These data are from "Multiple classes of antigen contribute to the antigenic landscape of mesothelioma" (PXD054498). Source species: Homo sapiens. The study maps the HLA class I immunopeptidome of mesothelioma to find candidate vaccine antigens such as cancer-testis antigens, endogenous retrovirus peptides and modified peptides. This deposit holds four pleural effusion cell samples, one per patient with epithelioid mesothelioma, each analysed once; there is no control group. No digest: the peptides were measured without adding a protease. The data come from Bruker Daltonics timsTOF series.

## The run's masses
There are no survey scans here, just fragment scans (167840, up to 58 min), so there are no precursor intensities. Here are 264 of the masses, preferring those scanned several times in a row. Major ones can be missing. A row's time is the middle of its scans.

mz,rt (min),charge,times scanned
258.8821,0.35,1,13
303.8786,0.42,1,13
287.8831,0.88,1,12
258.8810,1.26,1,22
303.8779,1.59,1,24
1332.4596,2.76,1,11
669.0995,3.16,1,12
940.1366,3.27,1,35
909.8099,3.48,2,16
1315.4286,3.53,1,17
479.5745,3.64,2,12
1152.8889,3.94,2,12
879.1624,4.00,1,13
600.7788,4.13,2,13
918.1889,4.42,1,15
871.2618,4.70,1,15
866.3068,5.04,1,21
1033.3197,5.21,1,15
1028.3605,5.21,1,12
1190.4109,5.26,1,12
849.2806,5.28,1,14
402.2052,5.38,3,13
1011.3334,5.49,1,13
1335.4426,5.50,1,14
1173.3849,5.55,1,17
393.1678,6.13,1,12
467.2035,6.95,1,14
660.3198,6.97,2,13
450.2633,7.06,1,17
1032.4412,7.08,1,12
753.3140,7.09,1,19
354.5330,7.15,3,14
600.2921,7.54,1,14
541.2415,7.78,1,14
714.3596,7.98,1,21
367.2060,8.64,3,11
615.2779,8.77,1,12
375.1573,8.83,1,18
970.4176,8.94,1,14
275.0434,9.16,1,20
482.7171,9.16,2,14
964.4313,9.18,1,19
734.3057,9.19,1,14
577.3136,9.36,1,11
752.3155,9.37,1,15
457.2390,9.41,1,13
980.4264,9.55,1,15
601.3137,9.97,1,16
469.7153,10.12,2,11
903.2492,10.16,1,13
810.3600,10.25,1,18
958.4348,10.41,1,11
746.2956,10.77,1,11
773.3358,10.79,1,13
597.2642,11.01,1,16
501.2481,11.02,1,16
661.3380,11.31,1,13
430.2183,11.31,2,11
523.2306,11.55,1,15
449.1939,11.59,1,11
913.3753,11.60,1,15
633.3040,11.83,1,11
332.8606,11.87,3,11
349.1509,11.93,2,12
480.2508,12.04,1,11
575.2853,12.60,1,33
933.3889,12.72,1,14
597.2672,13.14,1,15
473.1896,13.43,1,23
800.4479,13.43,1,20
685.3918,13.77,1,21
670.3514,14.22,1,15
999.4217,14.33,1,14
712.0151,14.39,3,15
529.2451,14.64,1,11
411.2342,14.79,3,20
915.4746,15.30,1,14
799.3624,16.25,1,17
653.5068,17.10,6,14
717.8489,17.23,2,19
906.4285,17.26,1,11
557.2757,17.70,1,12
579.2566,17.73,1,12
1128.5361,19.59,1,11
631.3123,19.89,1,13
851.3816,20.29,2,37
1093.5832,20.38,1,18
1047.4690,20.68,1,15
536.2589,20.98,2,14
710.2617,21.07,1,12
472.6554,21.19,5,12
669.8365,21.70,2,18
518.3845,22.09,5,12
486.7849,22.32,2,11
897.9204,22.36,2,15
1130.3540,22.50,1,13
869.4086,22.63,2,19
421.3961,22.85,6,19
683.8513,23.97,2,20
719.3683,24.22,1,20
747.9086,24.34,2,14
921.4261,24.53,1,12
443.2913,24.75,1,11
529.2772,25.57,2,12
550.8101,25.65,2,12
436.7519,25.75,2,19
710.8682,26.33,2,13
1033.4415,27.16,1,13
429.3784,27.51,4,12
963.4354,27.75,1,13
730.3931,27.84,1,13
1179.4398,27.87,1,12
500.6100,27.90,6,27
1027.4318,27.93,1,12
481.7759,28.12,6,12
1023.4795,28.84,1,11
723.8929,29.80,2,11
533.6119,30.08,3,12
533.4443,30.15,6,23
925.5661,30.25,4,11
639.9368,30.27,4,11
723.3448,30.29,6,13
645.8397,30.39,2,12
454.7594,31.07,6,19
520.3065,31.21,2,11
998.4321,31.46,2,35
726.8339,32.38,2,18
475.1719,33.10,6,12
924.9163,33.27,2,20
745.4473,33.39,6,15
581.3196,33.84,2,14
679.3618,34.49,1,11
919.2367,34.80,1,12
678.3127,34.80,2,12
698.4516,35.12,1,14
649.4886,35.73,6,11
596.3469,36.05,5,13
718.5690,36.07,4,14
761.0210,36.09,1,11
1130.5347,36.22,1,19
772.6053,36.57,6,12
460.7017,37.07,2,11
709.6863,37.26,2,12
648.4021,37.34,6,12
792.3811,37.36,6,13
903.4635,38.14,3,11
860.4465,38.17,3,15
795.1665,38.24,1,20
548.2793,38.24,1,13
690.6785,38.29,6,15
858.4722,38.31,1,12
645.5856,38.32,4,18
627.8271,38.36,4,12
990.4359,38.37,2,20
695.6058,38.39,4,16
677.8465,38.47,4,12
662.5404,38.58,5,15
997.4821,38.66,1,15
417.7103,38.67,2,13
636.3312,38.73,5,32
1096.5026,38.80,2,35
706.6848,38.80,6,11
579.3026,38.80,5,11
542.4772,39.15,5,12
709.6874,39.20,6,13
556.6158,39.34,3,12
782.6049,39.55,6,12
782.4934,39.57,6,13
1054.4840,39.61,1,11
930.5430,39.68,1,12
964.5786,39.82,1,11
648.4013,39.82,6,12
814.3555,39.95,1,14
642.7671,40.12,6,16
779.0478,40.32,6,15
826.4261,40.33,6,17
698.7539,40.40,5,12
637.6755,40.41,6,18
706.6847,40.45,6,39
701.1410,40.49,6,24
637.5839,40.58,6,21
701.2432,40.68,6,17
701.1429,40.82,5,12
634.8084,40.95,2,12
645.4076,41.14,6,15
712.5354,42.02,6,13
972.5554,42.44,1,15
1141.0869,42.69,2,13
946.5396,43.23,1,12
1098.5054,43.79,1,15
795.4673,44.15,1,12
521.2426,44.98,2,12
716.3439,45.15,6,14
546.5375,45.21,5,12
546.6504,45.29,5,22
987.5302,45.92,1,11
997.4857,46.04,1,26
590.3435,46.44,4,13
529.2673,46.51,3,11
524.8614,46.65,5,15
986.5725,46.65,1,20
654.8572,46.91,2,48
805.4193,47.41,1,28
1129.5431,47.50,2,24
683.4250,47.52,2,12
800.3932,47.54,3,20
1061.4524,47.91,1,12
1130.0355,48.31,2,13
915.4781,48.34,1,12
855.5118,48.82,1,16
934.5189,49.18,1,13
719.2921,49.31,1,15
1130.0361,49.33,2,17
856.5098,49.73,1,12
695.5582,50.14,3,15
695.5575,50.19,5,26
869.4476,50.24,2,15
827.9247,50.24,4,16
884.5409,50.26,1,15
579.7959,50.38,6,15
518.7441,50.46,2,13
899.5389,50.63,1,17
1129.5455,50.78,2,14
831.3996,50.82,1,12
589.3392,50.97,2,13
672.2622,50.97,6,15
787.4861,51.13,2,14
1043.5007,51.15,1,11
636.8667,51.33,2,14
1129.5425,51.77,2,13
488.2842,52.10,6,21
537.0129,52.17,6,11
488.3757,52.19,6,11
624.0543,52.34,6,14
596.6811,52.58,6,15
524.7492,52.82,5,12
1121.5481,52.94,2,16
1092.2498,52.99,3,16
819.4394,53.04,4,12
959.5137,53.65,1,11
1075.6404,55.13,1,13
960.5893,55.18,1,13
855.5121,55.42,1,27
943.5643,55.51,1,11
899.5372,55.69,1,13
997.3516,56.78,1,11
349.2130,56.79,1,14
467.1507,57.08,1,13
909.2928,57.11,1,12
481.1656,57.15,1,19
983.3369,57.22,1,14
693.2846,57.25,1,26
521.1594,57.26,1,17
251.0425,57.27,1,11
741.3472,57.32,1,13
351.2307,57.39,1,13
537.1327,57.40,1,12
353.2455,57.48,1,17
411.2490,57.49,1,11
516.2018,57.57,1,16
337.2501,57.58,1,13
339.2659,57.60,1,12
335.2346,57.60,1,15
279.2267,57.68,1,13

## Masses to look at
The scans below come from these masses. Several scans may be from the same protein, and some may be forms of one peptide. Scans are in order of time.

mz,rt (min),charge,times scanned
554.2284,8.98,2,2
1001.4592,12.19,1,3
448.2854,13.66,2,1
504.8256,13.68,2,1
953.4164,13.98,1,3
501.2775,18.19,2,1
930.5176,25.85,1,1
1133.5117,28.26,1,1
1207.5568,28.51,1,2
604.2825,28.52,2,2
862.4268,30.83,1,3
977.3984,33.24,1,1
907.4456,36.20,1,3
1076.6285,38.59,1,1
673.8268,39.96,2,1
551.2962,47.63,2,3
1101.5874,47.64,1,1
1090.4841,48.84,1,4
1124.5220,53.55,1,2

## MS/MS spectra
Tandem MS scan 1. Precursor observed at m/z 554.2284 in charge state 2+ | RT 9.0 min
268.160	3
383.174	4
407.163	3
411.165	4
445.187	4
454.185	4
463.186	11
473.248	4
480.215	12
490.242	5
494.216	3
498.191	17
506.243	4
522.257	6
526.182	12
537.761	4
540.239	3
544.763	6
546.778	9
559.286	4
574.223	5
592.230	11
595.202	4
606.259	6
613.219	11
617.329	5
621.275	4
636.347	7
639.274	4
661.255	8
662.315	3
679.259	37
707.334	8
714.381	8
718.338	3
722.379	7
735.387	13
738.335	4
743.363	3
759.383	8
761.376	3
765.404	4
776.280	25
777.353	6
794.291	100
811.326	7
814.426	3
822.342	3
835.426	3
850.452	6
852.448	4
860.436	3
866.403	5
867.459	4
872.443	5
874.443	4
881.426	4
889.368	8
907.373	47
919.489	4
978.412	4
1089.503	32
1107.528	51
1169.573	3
Annotation:
| m/z | ion |
|---|---|
| 411.165 | b(8)-H2O++ |
| 445.187 | y(4)-H2O+ |
| 454.185 | y(8)++ |
| 463.186 | y(4)+ |
| 574.223 | y(5)-H2O+ |
| 592.230 | y(5)+ |
| 661.255 | y(6)-H2O+ |
| 679.259 | y(6)+ |
| 776.280 | y(7)-H2O+ |
| 794.291 | y(7)+ |
| 889.368 | y(8)-H2O+ |
| 907.373 | y(8)+ |
| 978.412 | y(9)+ |
Proposed peptide: EAIDSEGHSY (confidence 99%)
From: Small integral membrane protein 8 (SMIM8, Q96KF7)

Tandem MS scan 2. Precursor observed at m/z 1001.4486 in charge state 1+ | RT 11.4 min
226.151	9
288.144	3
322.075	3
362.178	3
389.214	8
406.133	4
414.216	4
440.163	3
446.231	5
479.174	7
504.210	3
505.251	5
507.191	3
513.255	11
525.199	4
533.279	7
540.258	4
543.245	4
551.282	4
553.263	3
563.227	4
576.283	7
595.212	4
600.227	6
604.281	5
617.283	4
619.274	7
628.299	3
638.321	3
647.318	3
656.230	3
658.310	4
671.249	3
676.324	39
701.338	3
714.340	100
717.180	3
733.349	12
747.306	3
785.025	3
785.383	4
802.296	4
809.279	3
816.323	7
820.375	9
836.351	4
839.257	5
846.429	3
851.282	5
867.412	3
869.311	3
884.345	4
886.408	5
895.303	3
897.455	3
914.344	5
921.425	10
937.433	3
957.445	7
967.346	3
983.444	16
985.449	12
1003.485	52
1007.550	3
Annotation:
| m/z | ion |
|---|---|
| 226.151 | internal PK |
| 389.214 | internal PKY |
| 446.231 | internal PKYG |
| 513.255 | b(5)+ |
| 617.283 | y(5)+ |
| 658.310 | b(6)-H2O+ |
| 676.324 | b(6)+ |
| 714.340 | y(6)+ |
| 733.349 | b(7)+ |
| 785.383 | y(7)+ |
| 820.375 | b(8)+ |
| 886.408 | y(8)+ |
| 983.444 | parent-H2O+ |
Proposed peptide: DTAPKYGSY (confidence 99%)
From: Mannosyl-oligosaccharide glucosidase (MOGS, Q13724)

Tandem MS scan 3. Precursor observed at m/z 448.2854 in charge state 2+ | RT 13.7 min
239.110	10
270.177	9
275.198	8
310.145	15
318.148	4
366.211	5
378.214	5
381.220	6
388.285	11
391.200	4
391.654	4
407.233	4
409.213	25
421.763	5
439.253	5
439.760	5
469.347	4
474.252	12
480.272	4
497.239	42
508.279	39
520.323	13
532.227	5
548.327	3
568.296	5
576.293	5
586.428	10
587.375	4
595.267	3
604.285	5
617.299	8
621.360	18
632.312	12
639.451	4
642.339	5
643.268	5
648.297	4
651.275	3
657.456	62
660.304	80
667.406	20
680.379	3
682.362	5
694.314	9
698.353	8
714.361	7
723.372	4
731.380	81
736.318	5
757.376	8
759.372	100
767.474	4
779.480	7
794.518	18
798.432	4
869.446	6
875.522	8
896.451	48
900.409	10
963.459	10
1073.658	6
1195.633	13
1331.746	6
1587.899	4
Annotation:
| m/z | ion |
|---|---|
| 239.110 | b(2)+ |
| 270.177 | internal AVV |
| 310.145 | b(3)+ |
| 381.220 | a(4)+ |
| 388.285 | y(3)+ |
| 391.200 | b(4)-H2O+ |
| 407.233 | internal HAVV |
| 409.213 | b(4)+ |
| 469.347 | y(4)-H2O+ |
| 508.279 | b(5)+ |
| 621.360 | b(6)+ |
| 657.456 | y(6)+ |
| 794.518 | y(7)+ |
Proposed peptide: THAVVIKK (confidence 99%)
From: Eukaryotic translation initiation factor 3 subunit C-like protein (EIF3CL, B5ME19) (or a close relative)

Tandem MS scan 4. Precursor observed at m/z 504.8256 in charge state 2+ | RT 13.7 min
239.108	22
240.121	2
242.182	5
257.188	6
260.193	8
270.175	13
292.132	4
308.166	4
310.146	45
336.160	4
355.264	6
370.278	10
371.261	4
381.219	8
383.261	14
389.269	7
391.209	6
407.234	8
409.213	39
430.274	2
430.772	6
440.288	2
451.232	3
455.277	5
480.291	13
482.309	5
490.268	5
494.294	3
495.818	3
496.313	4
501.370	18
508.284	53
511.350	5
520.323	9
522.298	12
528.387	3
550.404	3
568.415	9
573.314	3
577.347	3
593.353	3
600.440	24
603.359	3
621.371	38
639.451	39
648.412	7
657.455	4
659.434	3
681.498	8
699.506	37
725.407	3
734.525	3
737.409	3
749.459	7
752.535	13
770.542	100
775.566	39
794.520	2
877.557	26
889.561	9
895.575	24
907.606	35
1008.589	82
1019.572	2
Against scan 3, the neutral mass is about 113.08 Da heavier. Recurring here: scan 3's b(2)+, b(3)+, b(4)+, b(5)+ and b(6)+. Moved by the same mass: scan 3's y(3)+ to 501.370 (y(4)+ here), y(6)+ to 770.542 (y(7)+ here), y(7)+ to 907.606 (y(8)+ here).
Annotation:
| m/z | ion |
|---|---|
| 239.108 | b(2)+ |
| 242.182 | y(2)-H2O+ |
| 260.193 | y(2)+ |
| 270.175 | internal AVV |
| 292.132 | b(3)-H2O+ |
| 308.166 | internal HAV |
| 310.146 | b(3)+ |
| 370.278 | y(3)-H2O+ |
| 371.261 | y(3)-NH3+ |
| 381.219 | a(4)+ |
| 383.261 | internal AVVI |
| 391.209 | b(4)-H2O+ |
| 407.234 | internal HAVV |
| 409.213 | b(4)+ |
| 430.274 | b(8)-H2O++ |
| 430.772 | b(8)-NH3++ |
| 480.291 | a(5)+ |
| 490.268 | b(5)-H2O+ |
| 495.818 | parent-H2O++ |
| 496.313 | parent-NH3++ |
| 501.370 | y(4)+ |
| 508.284 | b(5)+ |
| 600.440 | y(5)+ |
| 603.359 | b(6)-H2O+ |
| 621.371 | b(6)+ |
| 699.506 | y(6)+ |
| 749.459 | b(7)+ |
| 770.542 | y(7)+ |
| 877.557 | b(8)+ |
| 907.606 | y(8)+ |
Proposed peptide: THAVVIKKL (confidence 99%)
From: Eukaryotic translation initiation factor 3 subunit C-like protein (EIF3CL, B5ME19) (or a close relative)

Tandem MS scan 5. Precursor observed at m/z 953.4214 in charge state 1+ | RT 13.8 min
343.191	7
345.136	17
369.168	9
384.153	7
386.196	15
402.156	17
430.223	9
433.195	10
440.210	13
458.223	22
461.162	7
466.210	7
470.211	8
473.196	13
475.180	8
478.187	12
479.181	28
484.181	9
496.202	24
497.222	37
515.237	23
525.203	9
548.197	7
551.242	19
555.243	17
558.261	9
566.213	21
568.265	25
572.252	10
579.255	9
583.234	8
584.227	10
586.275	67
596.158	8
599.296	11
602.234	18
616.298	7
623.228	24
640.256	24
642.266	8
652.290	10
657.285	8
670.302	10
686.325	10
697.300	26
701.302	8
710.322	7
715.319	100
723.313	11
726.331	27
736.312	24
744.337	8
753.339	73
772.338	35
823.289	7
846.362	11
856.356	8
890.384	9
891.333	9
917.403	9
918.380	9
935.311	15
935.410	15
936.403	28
Annotation:
| m/z | ion |
|---|---|
| 345.136 | internal SQE |
| 386.196 | internal LGSQ |
| 402.156 | internal GSQE |
| 430.223 | a(5)+ |
| 440.210 | b(5)-H2O+ |
| 458.223 | b(5)+ |
| 478.187 | y(4)-H2O+ |
| 496.202 | y(4)+ |
| 566.213 | y(5)-NH3+ |
| 568.265 | b(6)-H2O+ |
| 583.234 | y(5)+ |
| 586.275 | b(6)+ |
| 623.228 | y(6)-NH3+ |
| 640.256 | y(6)+ |
| 715.319 | b(7)+ |
| 736.312 | y(7)-NH3+ |
| 753.339 | y(7)+ |
| 772.338 | b(8)+ |
| 935.410 | parent-H2O+ |
Proposed peptide: AELGSQEGY (confidence 99%)
From: GRB2-related adapter protein 2 (GRAP2, O75791)

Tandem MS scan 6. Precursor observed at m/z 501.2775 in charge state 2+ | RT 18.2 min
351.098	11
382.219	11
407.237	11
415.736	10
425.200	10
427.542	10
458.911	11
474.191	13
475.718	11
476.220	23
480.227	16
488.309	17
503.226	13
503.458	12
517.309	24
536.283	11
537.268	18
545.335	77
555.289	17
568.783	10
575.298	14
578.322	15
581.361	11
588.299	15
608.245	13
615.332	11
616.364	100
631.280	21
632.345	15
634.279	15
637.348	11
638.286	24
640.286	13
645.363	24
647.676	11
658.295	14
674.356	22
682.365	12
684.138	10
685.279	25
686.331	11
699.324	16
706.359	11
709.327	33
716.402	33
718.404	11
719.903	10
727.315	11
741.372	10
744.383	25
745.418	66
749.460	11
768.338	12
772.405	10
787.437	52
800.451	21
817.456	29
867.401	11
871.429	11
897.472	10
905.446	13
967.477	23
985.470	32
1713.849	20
Annotation: no assignments
Proposed peptide: unassigned

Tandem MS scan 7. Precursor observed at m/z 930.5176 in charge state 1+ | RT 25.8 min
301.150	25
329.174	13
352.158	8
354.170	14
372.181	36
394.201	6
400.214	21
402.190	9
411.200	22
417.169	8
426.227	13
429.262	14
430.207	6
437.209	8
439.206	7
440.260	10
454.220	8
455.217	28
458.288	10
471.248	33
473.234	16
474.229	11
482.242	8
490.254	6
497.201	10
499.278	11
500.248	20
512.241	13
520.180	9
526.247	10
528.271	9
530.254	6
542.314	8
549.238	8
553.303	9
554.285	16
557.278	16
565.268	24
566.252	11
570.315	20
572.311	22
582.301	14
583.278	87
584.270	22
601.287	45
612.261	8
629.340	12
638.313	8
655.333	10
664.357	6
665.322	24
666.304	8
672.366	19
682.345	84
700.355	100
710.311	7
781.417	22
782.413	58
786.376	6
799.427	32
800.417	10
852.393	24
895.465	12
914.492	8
Annotation:
| m/z | ion |
|---|---|
| 301.150 | b(3)+ |
| 329.174 | internal TQV |
| 354.170 | b(4)-H2O+ |
| 372.181 | b(4)+ |
| 400.214 | internal ATQV |
| 455.217 | b(5)-H2O+ |
| 458.288 | y(4)+ |
| 473.234 | b(5)+ |
| 542.314 | y(5)-NH3+ |
| 583.278 | b(6)-H2O+ |
| 584.270 | b(6)-NH3+ |
| 601.287 | b(6)+ |
| 672.366 | a(7)+ |
| 682.345 | b(7)-H2O+ |
| 700.355 | b(7)+ |
| 781.417 | b(8)-H2O+ |
| 782.413 | b(8)-NH3+ |
| 799.427 | b(8)+ |
| 800.417 | b(8)+ iso1 |
Proposed peptide: TQAATQVVL (confidence 99%)
From: Mitochondrial-processing peptidase subunit beta (PMPCB, O75439)

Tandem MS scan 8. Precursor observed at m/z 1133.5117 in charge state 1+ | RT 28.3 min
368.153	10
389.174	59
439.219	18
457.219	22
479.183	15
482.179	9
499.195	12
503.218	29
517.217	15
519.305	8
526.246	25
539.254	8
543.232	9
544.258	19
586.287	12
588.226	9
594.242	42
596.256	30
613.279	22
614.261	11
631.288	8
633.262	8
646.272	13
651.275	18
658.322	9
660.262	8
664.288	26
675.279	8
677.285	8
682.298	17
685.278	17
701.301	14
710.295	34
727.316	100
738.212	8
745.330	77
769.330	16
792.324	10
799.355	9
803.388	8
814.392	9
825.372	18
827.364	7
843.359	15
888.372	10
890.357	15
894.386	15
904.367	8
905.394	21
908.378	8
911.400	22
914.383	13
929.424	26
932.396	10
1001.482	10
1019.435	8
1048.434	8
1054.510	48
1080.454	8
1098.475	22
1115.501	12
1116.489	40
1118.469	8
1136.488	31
Annotation:
| m/z | ion |
|---|---|
| 389.174 | y(3)+ |
| 457.219 | b(4)+ |
| 503.218 | y(4)+ |
| 526.246 | b(5)-H2O+ |
| 544.258 | b(5)+ |
| 613.279 | b(6)-H2O+ |
| 631.288 | b(6)+ |
| 660.262 | y(6)-NH3+ |
| 677.285 | y(6)+ |
| 727.316 | b(7)-H2O+ |
| 745.330 | b(7)+ |
| 792.324 | y(7)+ |
| 825.372 | b(8)-NH3+ |
| 888.372 | y(8)-NH3+ |
| 905.394 | y(8)+ |
| 911.400 | b(9)-H2O+ |
| 929.424 | b(9)+ |
| 1115.501 | parent-H2O+ |
| 1116.489 | parent-NH3+ |
Proposed peptide: EVLDSSNPSW (confidence 99%)
From: GRB2-related adapter protein 2 (GRAP2, O75791)

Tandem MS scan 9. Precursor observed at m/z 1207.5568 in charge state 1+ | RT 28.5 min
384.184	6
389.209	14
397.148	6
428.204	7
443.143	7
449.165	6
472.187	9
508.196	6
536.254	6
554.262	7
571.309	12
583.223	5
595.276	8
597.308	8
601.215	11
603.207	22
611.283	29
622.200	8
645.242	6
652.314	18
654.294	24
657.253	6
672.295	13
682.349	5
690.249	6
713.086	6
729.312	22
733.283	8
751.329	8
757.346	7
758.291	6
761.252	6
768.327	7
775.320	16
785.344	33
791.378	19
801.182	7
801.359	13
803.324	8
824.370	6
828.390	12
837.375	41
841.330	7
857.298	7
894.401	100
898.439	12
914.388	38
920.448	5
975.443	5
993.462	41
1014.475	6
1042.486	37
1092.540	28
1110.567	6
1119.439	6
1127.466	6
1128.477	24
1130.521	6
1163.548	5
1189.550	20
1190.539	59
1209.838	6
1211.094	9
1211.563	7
Annotation:
| m/z | ion |
|---|---|
| 536.254 | y(4)-H2O+ |
| 554.262 | y(4)+ |
| 611.283 | y(5)+ |
| 654.294 | b(7)+ |
| 672.295 | internal PEGMEK |
| 757.346 | a(8)+ |
| 785.344 | b(8)+ |
| 837.375 | y(7)+ |
| 894.401 | y(8)+ |
| 914.388 | b(9)+ |
| 975.443 | y(9)-H2O+ |
| 993.462 | y(9)+ |
| 1014.475 | a(10)+ |
| 1042.486 | b(10)+ |
| 1092.540 | y(10)+ |
| 1189.550 | parent-H2O+ |
| 1190.539 | parent-NH3+ |
Proposed peptide: DVVGPEGMEKF (confidence 99%)
From: DCN1-like protein 4 (DCUN1D4, Q92564)

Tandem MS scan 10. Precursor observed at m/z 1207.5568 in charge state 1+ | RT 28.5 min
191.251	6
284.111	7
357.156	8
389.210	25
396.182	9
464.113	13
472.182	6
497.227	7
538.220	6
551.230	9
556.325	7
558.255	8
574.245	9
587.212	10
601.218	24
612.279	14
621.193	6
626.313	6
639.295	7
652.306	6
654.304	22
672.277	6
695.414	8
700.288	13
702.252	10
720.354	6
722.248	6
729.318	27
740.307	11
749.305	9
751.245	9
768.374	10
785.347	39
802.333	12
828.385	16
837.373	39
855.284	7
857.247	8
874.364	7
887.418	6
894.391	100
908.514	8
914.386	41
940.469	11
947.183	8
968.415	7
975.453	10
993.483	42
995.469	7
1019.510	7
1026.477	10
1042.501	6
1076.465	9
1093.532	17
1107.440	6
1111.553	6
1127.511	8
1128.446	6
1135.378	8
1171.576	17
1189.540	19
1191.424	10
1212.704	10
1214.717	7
The same precursor as scan 9 and at about the same time. The peaks in common include that scan's b(7)+, b(8)+, b(9)+, b(10)+, y(7)+, y(8)+ and y(9)+.
Annotation:
| m/z | ion |
|---|---|
| 626.313 | a(7)+ |
| 654.304 | b(7)+ |
| 740.307 | y(6)+ |
| 785.347 | b(8)+ |
| 837.373 | y(7)+ |
| 894.391 | y(8)+ |
| 914.386 | b(9)+ |
| 975.453 | y(9)-H2O+ |
| 993.483 | y(9)+ |
| 1042.501 | b(10)+ |
| 1189.540 | parent-H2O+ |
Proposed peptide: DVVGPEGMEKF (confidence 99%)
From: DCN1-like protein 4 (DCUN1D4, Q92564)

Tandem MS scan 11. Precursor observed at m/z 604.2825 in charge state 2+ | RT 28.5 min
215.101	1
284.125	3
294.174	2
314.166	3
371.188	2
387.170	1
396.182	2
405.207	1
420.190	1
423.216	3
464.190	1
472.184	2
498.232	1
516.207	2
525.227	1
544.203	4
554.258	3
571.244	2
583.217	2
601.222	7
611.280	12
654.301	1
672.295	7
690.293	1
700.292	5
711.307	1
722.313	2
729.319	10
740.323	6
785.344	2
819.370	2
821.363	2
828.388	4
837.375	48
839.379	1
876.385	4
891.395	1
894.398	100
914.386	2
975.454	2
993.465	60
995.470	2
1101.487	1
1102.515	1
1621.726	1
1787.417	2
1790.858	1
The same neutral mass as scan 9, in a different charge state and at about the same time. The peaks in common include scan 9's b(7)+, b(8)+, b(9)+, y(4)+, y(5)+, y(7)+, y(8)+ and y(9)+.
Annotation:
| m/z | ion |
|---|---|
| 215.101 | b(2)+ |
| 284.125 | internal GPE |
| 294.174 | y(2)+ |
| 314.166 | b(3)+ |
| 371.188 | b(4)+ |
| 405.207 | y(3)-H2O+ |
| 423.216 | y(3)+ |
| 544.203 | internal PEGME |
| 554.258 | y(4)+ |
| 611.280 | y(5)+ |
| 654.301 | b(7)+ |
| 672.295 | internal PEGMEK |
| 722.313 | y(6)-H2O+ |
| 740.323 | y(6)+ |
| 785.344 | b(8)+ |
| 819.370 | y(7)-H2O+ |
| 837.375 | y(7)+ |
| 876.385 | y(8)-H2O+ |
| 894.398 | y(8)+ |
| 914.386 | b(9)+ |
| 975.454 | y(9)-H2O+ |
| 993.465 | y(9)+ |
Proposed peptide: DVVGPEGMEKF (confidence 99%)
From: DCN1-like protein 4 (DCUN1D4, Q92564)

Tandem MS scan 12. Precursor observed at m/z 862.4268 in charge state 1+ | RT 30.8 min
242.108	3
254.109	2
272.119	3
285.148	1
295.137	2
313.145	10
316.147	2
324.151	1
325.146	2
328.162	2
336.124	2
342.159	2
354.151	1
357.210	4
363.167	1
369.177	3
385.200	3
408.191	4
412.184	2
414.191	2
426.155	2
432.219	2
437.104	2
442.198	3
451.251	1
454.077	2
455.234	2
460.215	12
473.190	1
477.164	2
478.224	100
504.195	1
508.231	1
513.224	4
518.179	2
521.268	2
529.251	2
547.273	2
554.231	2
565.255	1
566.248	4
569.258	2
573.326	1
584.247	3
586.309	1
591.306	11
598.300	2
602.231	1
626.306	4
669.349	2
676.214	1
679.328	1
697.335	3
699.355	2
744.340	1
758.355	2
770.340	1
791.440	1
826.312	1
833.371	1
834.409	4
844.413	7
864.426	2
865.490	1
Annotation:
| m/z | ion |
|---|---|
| 242.108 | internal PGS |
| 272.119 | b(3)+ |
| 313.145 | internal PGSA |
| 324.151 | y(3)+ |
| 357.210 | a(4)+ |
| 363.167 | y(4)-H2O+ |
| 385.200 | b(4)+ |
| 460.215 | y(5)-H2O+ |
| 478.224 | y(5)+ |
| 521.268 | b(6)-H2O+ |
| 591.306 | y(6)+ |
| 626.306 | b(7)+ |
| 669.349 | a(8)+ |
| 679.328 | b(8)-H2O+ |
| 697.335 | b(8)+ |
| 844.413 | parent-H2O+ |
Proposed peptide: EAALPGSAF (confidence 99%)
From: Protein sidekick-1 (SDK1, Q7Z5N4)

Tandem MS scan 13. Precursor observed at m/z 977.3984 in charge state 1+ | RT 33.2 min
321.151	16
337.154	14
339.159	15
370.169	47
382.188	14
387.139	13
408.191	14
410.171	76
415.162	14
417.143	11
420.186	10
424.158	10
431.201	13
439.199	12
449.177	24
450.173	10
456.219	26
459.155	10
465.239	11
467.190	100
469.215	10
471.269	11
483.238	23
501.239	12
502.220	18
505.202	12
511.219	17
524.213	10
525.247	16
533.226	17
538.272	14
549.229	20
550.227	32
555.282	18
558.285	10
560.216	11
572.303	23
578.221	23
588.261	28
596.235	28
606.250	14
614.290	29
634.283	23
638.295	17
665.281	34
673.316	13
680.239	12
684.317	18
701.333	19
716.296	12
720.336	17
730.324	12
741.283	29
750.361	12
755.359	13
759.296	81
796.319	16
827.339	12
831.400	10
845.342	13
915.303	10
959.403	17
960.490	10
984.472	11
Annotation:
| m/z | ion |
|---|---|
| 382.188 | b(3)+ |
| 410.171 | y(3)+ |
| 415.162 | internal EGPM |
| 449.177 | y(4)-H2O+ |
| 450.173 | y(4)-H2O+ iso1 |
| 467.190 | y(4)+ |
| 511.219 | b(4)+ |
| 550.227 | b(5)-H2O+ |
| 578.221 | y(5)-H2O+ |
| 596.235 | y(5)+ |
| 665.281 | b(6)+ |
| 741.283 | y(6)-H2O+ |
| 759.296 | y(6)+ |
| 796.319 | b(7)+ |
| 959.403 | parent-H2O+ |
Proposed peptide: FAYEGPMY (confidence 99%)
From: RING finger protein 145 (RNF145, Q96MT1)

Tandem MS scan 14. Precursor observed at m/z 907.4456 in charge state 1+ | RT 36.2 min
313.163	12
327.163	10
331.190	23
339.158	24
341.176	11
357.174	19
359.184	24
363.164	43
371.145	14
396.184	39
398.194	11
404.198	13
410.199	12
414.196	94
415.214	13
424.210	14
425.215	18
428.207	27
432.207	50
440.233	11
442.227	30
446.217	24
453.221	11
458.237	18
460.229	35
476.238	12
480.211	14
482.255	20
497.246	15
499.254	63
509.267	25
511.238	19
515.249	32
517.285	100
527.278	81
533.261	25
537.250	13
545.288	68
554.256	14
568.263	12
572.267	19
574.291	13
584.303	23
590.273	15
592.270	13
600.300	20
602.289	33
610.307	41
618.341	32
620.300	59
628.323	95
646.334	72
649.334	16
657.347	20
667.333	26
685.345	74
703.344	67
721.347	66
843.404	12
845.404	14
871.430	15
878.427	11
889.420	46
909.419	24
Annotation:
| m/z | ion |
|---|---|
| 357.174 | b(4)-H2O+ |
| 359.184 | internal TSGL |
| 363.164 | y(3)+ |
| 414.196 | b(5)-H2O+ |
| 432.207 | b(5)+ |
| 458.237 | y(4)-H2O+ |
| 476.238 | y(4)+ |
| 515.249 | y(5)-H2O+ |
| 527.278 | b(6)-H2O+ |
| 533.261 | y(5)+ |
| 545.288 | b(6)+ |
| 602.289 | y(6)-H2O+ |
| 618.341 | a(7)+ |
| 620.300 | y(6)+ |
| 628.323 | b(7)-H2O+ |
| 646.334 | b(7)+ |
| 685.345 | b(8)-H2O+ |
| 703.344 | b(8)+ |
| 721.347 | y(7)+ |
| 889.420 | parent-H2O+ |
Proposed peptide: SVTSGLTGW (confidence 99%)
From: Integrator complex subunit 12 (INTS12, Q96CB8)

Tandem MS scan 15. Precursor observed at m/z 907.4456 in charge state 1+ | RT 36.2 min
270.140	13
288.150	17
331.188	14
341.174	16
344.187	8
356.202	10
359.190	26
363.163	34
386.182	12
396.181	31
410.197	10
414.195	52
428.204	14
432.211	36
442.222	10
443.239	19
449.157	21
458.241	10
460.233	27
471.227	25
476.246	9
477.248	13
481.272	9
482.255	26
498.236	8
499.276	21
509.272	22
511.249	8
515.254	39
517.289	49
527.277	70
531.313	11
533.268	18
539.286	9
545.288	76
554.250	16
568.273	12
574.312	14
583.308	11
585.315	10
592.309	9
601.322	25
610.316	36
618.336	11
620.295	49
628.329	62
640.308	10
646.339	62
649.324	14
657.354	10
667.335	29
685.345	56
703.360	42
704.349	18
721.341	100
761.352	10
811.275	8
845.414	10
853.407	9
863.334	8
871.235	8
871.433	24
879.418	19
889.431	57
The same precursor as scan 14 and at about the same time. The peaks in common include that scan's b(6)+, b(7)+, b(8)+, y(3)+, y(4)+, y(5)+, y(6)+ and y(7)+.
Annotation:
| m/z | ion |
|---|---|
| 288.150 | b(3)+ |
| 359.190 | internal TSGL |
| 363.163 | y(3)+ |
| 414.195 | b(5)-H2O+ |
| 432.211 | b(5)+ |
| 458.241 | y(4)-H2O+ |
| 476.246 | y(4)+ |
| 515.254 | y(5)-H2O+ |
| 517.289 | a(6)+ |
| 527.277 | b(6)-H2O+ |
| 533.268 | y(5)+ |
| 545.288 | b(6)+ |
| 618.336 | a(7)+ |
| 620.295 | y(6)+ |
| 628.329 | b(7)-H2O+ |
| 646.339 | b(7)+ |
| 685.345 | b(8)-H2O+ |
| 703.360 | b(8)+ |
| 721.341 | y(7)+ |
| 889.431 | parent-H2O+ |
Proposed peptide: SVTSGLTGW (confidence 99%)
From: Integrator complex subunit 12 (INTS12, Q96CB8)

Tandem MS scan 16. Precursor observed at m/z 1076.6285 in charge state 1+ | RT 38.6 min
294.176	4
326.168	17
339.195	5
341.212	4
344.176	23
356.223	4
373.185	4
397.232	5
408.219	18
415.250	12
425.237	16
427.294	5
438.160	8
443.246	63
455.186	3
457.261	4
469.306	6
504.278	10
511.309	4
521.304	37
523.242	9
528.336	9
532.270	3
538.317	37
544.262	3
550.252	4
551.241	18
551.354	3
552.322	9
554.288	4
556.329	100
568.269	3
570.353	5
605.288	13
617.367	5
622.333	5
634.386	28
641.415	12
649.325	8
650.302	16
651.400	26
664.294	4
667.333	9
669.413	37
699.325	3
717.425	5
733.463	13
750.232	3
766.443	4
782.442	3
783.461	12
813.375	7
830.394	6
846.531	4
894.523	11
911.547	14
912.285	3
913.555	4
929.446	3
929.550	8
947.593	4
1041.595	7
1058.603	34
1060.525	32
Annotation:
| m/z | ion |
|---|---|
| 294.176 | y(2)+ |
| 341.212 | internal IIN |
| 344.176 | b(3)+ |
| 356.223 | internal INK |
| 408.219 | y(3)+ |
| 415.250 | a(4)+ |
| 425.237 | b(4)-H2O+ |
| 427.294 | internal TIVI |
| 443.246 | b(4)+ |
| 469.306 | internal IINK |
| 504.278 | y(4)-NH3+ |
| 521.304 | y(4)+ |
| 528.336 | a(5)+ |
| 538.317 | b(5)-H2O+ |
| 556.329 | b(5)+ |
| 617.367 | y(5)-NH3+ |
| 634.386 | y(5)+ |
| 641.415 | a(6)+ |
| 651.400 | b(6)-H2O+ |
| 669.413 | b(6)+ |
| 733.463 | y(6)+ |
| 766.443 | b(7)-NH3+ |
| 783.461 | b(7)+ |
| 846.531 | y(7)+ |
| 894.523 | b(8)-NH3+ |
| 911.547 | b(8)+ |
| 947.593 | y(8)+ |
| 1058.603 | parent-H2O+ |
Proposed peptide: ETIVIINKF (confidence 99%)
From: RING finger protein 145 (RNF145, Q96MT1)

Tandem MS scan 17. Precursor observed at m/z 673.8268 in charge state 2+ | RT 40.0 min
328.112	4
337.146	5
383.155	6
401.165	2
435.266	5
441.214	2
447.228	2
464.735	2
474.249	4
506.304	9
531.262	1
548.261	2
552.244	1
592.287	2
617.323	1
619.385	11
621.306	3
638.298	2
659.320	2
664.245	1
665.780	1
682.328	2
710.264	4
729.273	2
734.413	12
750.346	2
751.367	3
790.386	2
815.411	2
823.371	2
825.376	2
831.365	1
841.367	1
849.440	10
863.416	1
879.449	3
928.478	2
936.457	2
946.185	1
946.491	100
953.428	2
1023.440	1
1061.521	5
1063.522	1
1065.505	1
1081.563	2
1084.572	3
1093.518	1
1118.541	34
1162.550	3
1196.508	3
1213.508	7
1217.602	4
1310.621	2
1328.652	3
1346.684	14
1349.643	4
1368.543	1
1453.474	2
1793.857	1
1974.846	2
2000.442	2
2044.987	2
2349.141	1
Annotation:
| m/z | ion |
|---|---|
| 328.112 | internal DPD |
| 383.155 | b(4)-H2O+ |
| 401.165 | b(4)+ |
| 435.266 | y(3)+ |
| 464.735 | y(8)-H2O++ |
| 506.304 | y(4)+ |
| 531.262 | y(9)++ |
| 619.385 | y(5)+ |
| 710.264 | b(7)-H2O+ |
| 734.413 | y(6)+ |
| 849.440 | y(7)+ |
| 928.478 | y(8)-H2O+ |
| 946.491 | y(8)+ |
| 1061.521 | y(9)+ |
| 1118.541 | y(10)+ |
| 1217.602 | y(11)+ |
Proposed peptide: EVGDPDDLAFLR (confidence 99%)
From: Mannosyl-oligosaccharide glucosidase (MOGS, Q13724)

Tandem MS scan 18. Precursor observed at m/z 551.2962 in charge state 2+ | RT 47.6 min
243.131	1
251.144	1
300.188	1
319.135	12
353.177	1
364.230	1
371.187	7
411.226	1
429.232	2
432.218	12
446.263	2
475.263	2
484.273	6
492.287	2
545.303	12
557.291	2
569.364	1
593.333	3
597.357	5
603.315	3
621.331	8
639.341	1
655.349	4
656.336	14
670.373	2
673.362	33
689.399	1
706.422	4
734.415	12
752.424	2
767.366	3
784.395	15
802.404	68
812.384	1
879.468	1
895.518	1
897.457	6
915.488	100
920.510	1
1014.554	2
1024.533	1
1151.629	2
Annotation:
| m/z | ion |
|---|---|
| 243.131 | internal IE |
| 251.144 | internal LH |
| 300.188 | b(3)+ |
| 319.135 | y(2)+ |
| 353.177 | internal IEQ-H2O |
| 364.230 | internal ILH |
| 371.187 | internal IEQ |
| 411.226 | b(4)-H2O+ |
| 429.232 | b(4)+ |
| 432.218 | y(3)+ |
| 484.273 | internal IEQI |
| 492.287 | internal QILH |
| 545.303 | y(4)+ |
| 557.291 | b(5)+ |
| 656.336 | y(5)-NH3+ |
| 670.373 | b(6)+ |
| 673.362 | y(5)+ |
| 784.395 | y(6)-H2O+ |
| 802.404 | y(6)+ |
| 915.488 | y(7)+ |
| 920.510 | b(8)+ |
| 1014.554 | y(8)+ |
Proposed peptide: SVIEQILHY (confidence 99%)
From: Ubiquitin-protein ligase E3C (UBE3C, Q15386)

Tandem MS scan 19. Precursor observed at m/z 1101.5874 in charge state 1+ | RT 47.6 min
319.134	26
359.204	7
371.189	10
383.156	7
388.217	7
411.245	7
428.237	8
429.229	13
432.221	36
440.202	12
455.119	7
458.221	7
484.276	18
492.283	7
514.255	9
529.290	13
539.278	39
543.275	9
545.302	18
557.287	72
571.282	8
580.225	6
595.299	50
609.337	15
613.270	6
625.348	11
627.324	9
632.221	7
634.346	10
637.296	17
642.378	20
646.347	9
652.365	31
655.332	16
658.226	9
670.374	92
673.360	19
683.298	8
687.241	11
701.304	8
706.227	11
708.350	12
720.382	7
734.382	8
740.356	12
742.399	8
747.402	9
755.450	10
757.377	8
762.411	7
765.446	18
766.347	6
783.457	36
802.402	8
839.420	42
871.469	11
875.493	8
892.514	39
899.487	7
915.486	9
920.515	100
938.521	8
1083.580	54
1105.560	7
The same neutral mass as scan 18, in a different charge state and at about the same time. Recurring here: scan 18's b(6)+, b(8)+, y(2)+, y(3)+, y(4)+, y(5)+, y(6)+ and y(7)+.
Annotation:
| m/z | ion |
|---|---|
| 319.134 | y(2)+ |
| 371.189 | internal IEQ |
| 429.229 | b(4)+ |
| 432.221 | y(3)+ |
| 484.276 | internal IEQI |
| 492.283 | internal QILH |
| 529.290 | a(5)+ |
| 539.278 | b(5)-H2O+ |
| 545.302 | y(4)+ |
| 557.287 | b(5)+ |
| 642.378 | a(6)+ |
| 652.365 | b(6)-H2O+ |
| 670.374 | b(6)+ |
| 673.360 | y(5)+ |
| 755.450 | a(7)+ |
| 765.446 | b(7)-H2O+ |
| 783.457 | b(7)+ |
| 802.402 | y(6)+ |
| 892.514 | a(8)+ |
| 915.486 | y(7)+ |
| 920.515 | b(8)+ |
| 1083.580 | parent-H2O+ |
Proposed peptide: SVIEQILHY (confidence 99%)
From: Ubiquitin-protein ligase E3C (UBE3C, Q15386)

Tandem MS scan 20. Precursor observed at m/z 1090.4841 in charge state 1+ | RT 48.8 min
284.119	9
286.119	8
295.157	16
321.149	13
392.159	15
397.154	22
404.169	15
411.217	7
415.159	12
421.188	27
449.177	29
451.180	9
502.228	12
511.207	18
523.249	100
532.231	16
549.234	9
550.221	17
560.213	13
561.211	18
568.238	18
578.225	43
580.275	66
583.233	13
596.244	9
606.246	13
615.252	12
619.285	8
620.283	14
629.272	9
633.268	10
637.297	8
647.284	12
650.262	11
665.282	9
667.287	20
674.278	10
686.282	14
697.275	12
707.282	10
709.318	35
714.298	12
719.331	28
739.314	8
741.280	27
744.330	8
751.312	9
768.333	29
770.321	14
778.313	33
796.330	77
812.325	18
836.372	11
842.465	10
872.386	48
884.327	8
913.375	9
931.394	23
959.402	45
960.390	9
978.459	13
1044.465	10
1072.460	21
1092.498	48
Compared with scan 13, the neutral mass is about 113.09 Da heavier. Shared peaks include that scan's b(4)+, b(6)+ and b(7)+. Moved by the same mass: that scan's y(3)+ to 523.249 (y(4)+ here), y(4)+ to 580.275 (y(5)+ here), y(5)+ to 709.318 (y(6)+ here), y(6)+ to 872.386 (y(7)+ here).
Annotation:
| m/z | ion |
|---|---|
| 284.119 | internal EGP |
| 286.119 | internal GPM |
| 295.157 | y(2)+ |
| 392.159 | internal PMY |
| 415.159 | internal EGPM |
| 449.177 | internal GPMY |
| 511.207 | b(4)+ |
| 523.249 | y(4)+ |
| 550.221 | b(5)-H2O+ |
| 568.238 | b(5)+ |
| 580.275 | y(5)+ |
| 637.297 | a(6)+ |
| 647.284 | b(6)-H2O+ |
| 665.282 | b(6)+ |
| 709.318 | y(6)+ |
| 768.333 | a(7)+ |
| 778.313 | b(7)-H2O+ |
| 796.330 | b(7)+ |
| 872.386 | y(7)+ |
| 931.394 | a(8)+ |
| 959.402 | b(8)+ |
| 960.390 | b(8)+ iso1 |
| 1072.460 | parent-H2O+ |
Proposed peptide: FAYEGPMYL (confidence 99%)
From: RING finger protein 145 (RNF145, Q96MT1)

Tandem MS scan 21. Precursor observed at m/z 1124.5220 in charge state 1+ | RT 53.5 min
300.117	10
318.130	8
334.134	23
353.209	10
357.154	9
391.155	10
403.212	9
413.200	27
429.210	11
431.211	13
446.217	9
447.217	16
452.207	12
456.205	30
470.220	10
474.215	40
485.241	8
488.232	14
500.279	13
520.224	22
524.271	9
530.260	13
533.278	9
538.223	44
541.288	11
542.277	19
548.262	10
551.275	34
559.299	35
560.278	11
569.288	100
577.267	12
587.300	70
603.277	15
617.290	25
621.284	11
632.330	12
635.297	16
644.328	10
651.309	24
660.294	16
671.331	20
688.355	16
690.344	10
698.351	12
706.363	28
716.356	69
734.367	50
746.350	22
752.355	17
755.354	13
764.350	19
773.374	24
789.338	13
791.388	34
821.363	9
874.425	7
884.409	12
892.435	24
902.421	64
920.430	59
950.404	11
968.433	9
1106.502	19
Annotation:
| m/z | ion |
|---|---|
| 300.117 | internal SET-H2O |
| 318.130 | internal SET |
| 334.134 | y(2)+ |
| 391.155 | y(3)+ |
| 431.211 | internal SETI |
| 446.217 | a(5)+ |
| 447.217 | internal IFGE |
| 456.205 | b(5)-H2O+ |
| 474.215 | b(5)+ |
| 538.223 | y(4)+ |
| 559.299 | a(6)+ |
| 569.288 | b(6)-H2O+ |
| 587.300 | b(6)+ |
| 651.309 | y(5)+ |
| 706.363 | a(7)+ |
| 716.356 | b(7)-H2O+ |
| 734.367 | b(7)+ |
| 752.355 | y(6)+ |
| 773.374 | b(8)-H2O+ |
| 791.388 | b(8)+ |
| 892.435 | a(9)+ |
| 902.421 | b(9)-H2O+ |
| 920.430 | b(9)+ |
| 968.433 | y(8)+ |
| 1106.502 | parent-H2O+ |
Proposed peptide: GVSETIFGEW (confidence 99%)
From: RING finger protein 145 (RNF145, Q96MT1)

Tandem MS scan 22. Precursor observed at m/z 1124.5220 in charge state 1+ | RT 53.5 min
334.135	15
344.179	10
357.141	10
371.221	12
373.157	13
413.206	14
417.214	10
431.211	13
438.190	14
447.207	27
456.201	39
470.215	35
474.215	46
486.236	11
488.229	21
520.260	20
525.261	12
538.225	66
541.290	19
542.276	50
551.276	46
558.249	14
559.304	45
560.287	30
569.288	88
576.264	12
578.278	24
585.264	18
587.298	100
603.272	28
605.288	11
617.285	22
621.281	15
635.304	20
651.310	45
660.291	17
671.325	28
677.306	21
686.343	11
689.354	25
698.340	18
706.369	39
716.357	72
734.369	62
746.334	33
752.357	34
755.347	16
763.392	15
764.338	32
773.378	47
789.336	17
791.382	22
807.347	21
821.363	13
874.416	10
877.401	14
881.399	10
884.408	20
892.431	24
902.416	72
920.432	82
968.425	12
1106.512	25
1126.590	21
Same precursor as scan 21 and at about the same time. Recurring here: scan 21's b(7)+, b(8)+, b(9)+, y(2)+, y(4)+, y(5)+, y(6)+ and y(8)+.
Annotation:
| m/z | ion |
|---|---|
| 334.135 | y(2)+ |
| 344.179 | internal ETI |
| 431.211 | internal SETI |
| 456.201 | b(5)-H2O+ |
| 474.215 | b(5)+ |
| 538.225 | y(4)+ |
| 559.304 | a(6)+ |
| 569.288 | b(6)-H2O+ |
| 587.298 | b(6)+ |
| 651.310 | y(5)+ |
| 706.369 | a(7)+ |
| 716.357 | b(7)-H2O+ |
| 734.369 | b(7)+ |
| 752.357 | y(6)+ |
| 763.392 | a(8)+ |
| 773.378 | b(8)-H2O+ |
| 791.382 | b(8)+ |
| 881.399 | y(7)+ |
| 892.431 | a(9)+ |
| 902.416 | b(9)-H2O+ |
| 920.432 | b(9)+ |
| 968.425 | y(8)+ |
| 1106.512 | parent-H2O+ |
Proposed peptide: GVSETIFGEW (confidence 99%)
From: RING finger protein 145 (RNF145, Q96MT1)

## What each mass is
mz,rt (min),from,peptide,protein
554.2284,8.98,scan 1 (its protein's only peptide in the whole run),EAIDSEGHSY,SMIM8 (rests on one peptide)
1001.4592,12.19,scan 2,DTAPKYGSY,MOGS
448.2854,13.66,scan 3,THAVVIKK,EIF3CL (or a close relative)
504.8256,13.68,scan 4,THAVVIKKL,EIF3CL (or a close relative)
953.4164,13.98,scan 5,AELGSQEGY,GRAP2
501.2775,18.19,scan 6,unknown,-
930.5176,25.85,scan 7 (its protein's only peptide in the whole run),TQAATQVVL,PMPCB (rests on one peptide)
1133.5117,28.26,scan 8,EVLDSSNPSW,GRAP2
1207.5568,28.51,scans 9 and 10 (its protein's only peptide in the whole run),DVVGPEGMEKF,DCUN1D4 (rests on one peptide)
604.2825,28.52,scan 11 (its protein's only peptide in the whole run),DVVGPEGMEKF,DCUN1D4 (rests on one peptide)
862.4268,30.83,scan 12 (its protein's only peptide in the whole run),EAALPGSAF,SDK1 (rests on one peptide)
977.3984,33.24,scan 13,FAYEGPMY,RNF145
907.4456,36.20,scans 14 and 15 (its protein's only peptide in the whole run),SVTSGLTGW,INTS12 (rests on one peptide)
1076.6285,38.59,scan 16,ETIVIINKF,RNF145
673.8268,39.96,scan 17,EVGDPDDLAFLR,MOGS
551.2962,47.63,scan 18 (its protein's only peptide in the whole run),SVIEQILHY,UBE3C (rests on one peptide)
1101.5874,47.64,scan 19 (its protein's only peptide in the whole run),SVIEQILHY,UBE3C (rests on one peptide)
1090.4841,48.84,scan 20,FAYEGPMYL,RNF145
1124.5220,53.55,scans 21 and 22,GVSETIFGEW,RNF145

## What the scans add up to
- Scans 2 and 17: 2 peptides of Mannosyl-oligosaccharide glucosidase (MOGS, Q13724). These scans cover residues 252-260 and 524-535 of its 837 residues.
- Scans 3 and 4: 2 peptides of Eukaryotic translation initiation factor 3 subunit C-like protein (EIF3CL, B5ME19). These scans cover residues 326-334 of its 914 residues. Each could also come from a close relative.
- Scans 5 and 8: 2 peptides of GRB2-related adapter protein 2 (GRAP2, O75791). These scans cover residues 37-45 and 299-308 of its 330 residues.
- Scans 13, 16, 20, 21 and 22: 4 peptides of RING finger protein 145 (RNF145, Q96MT1). These scans cover residues 107-115, 166-174 and 473-482 of its 663 residues.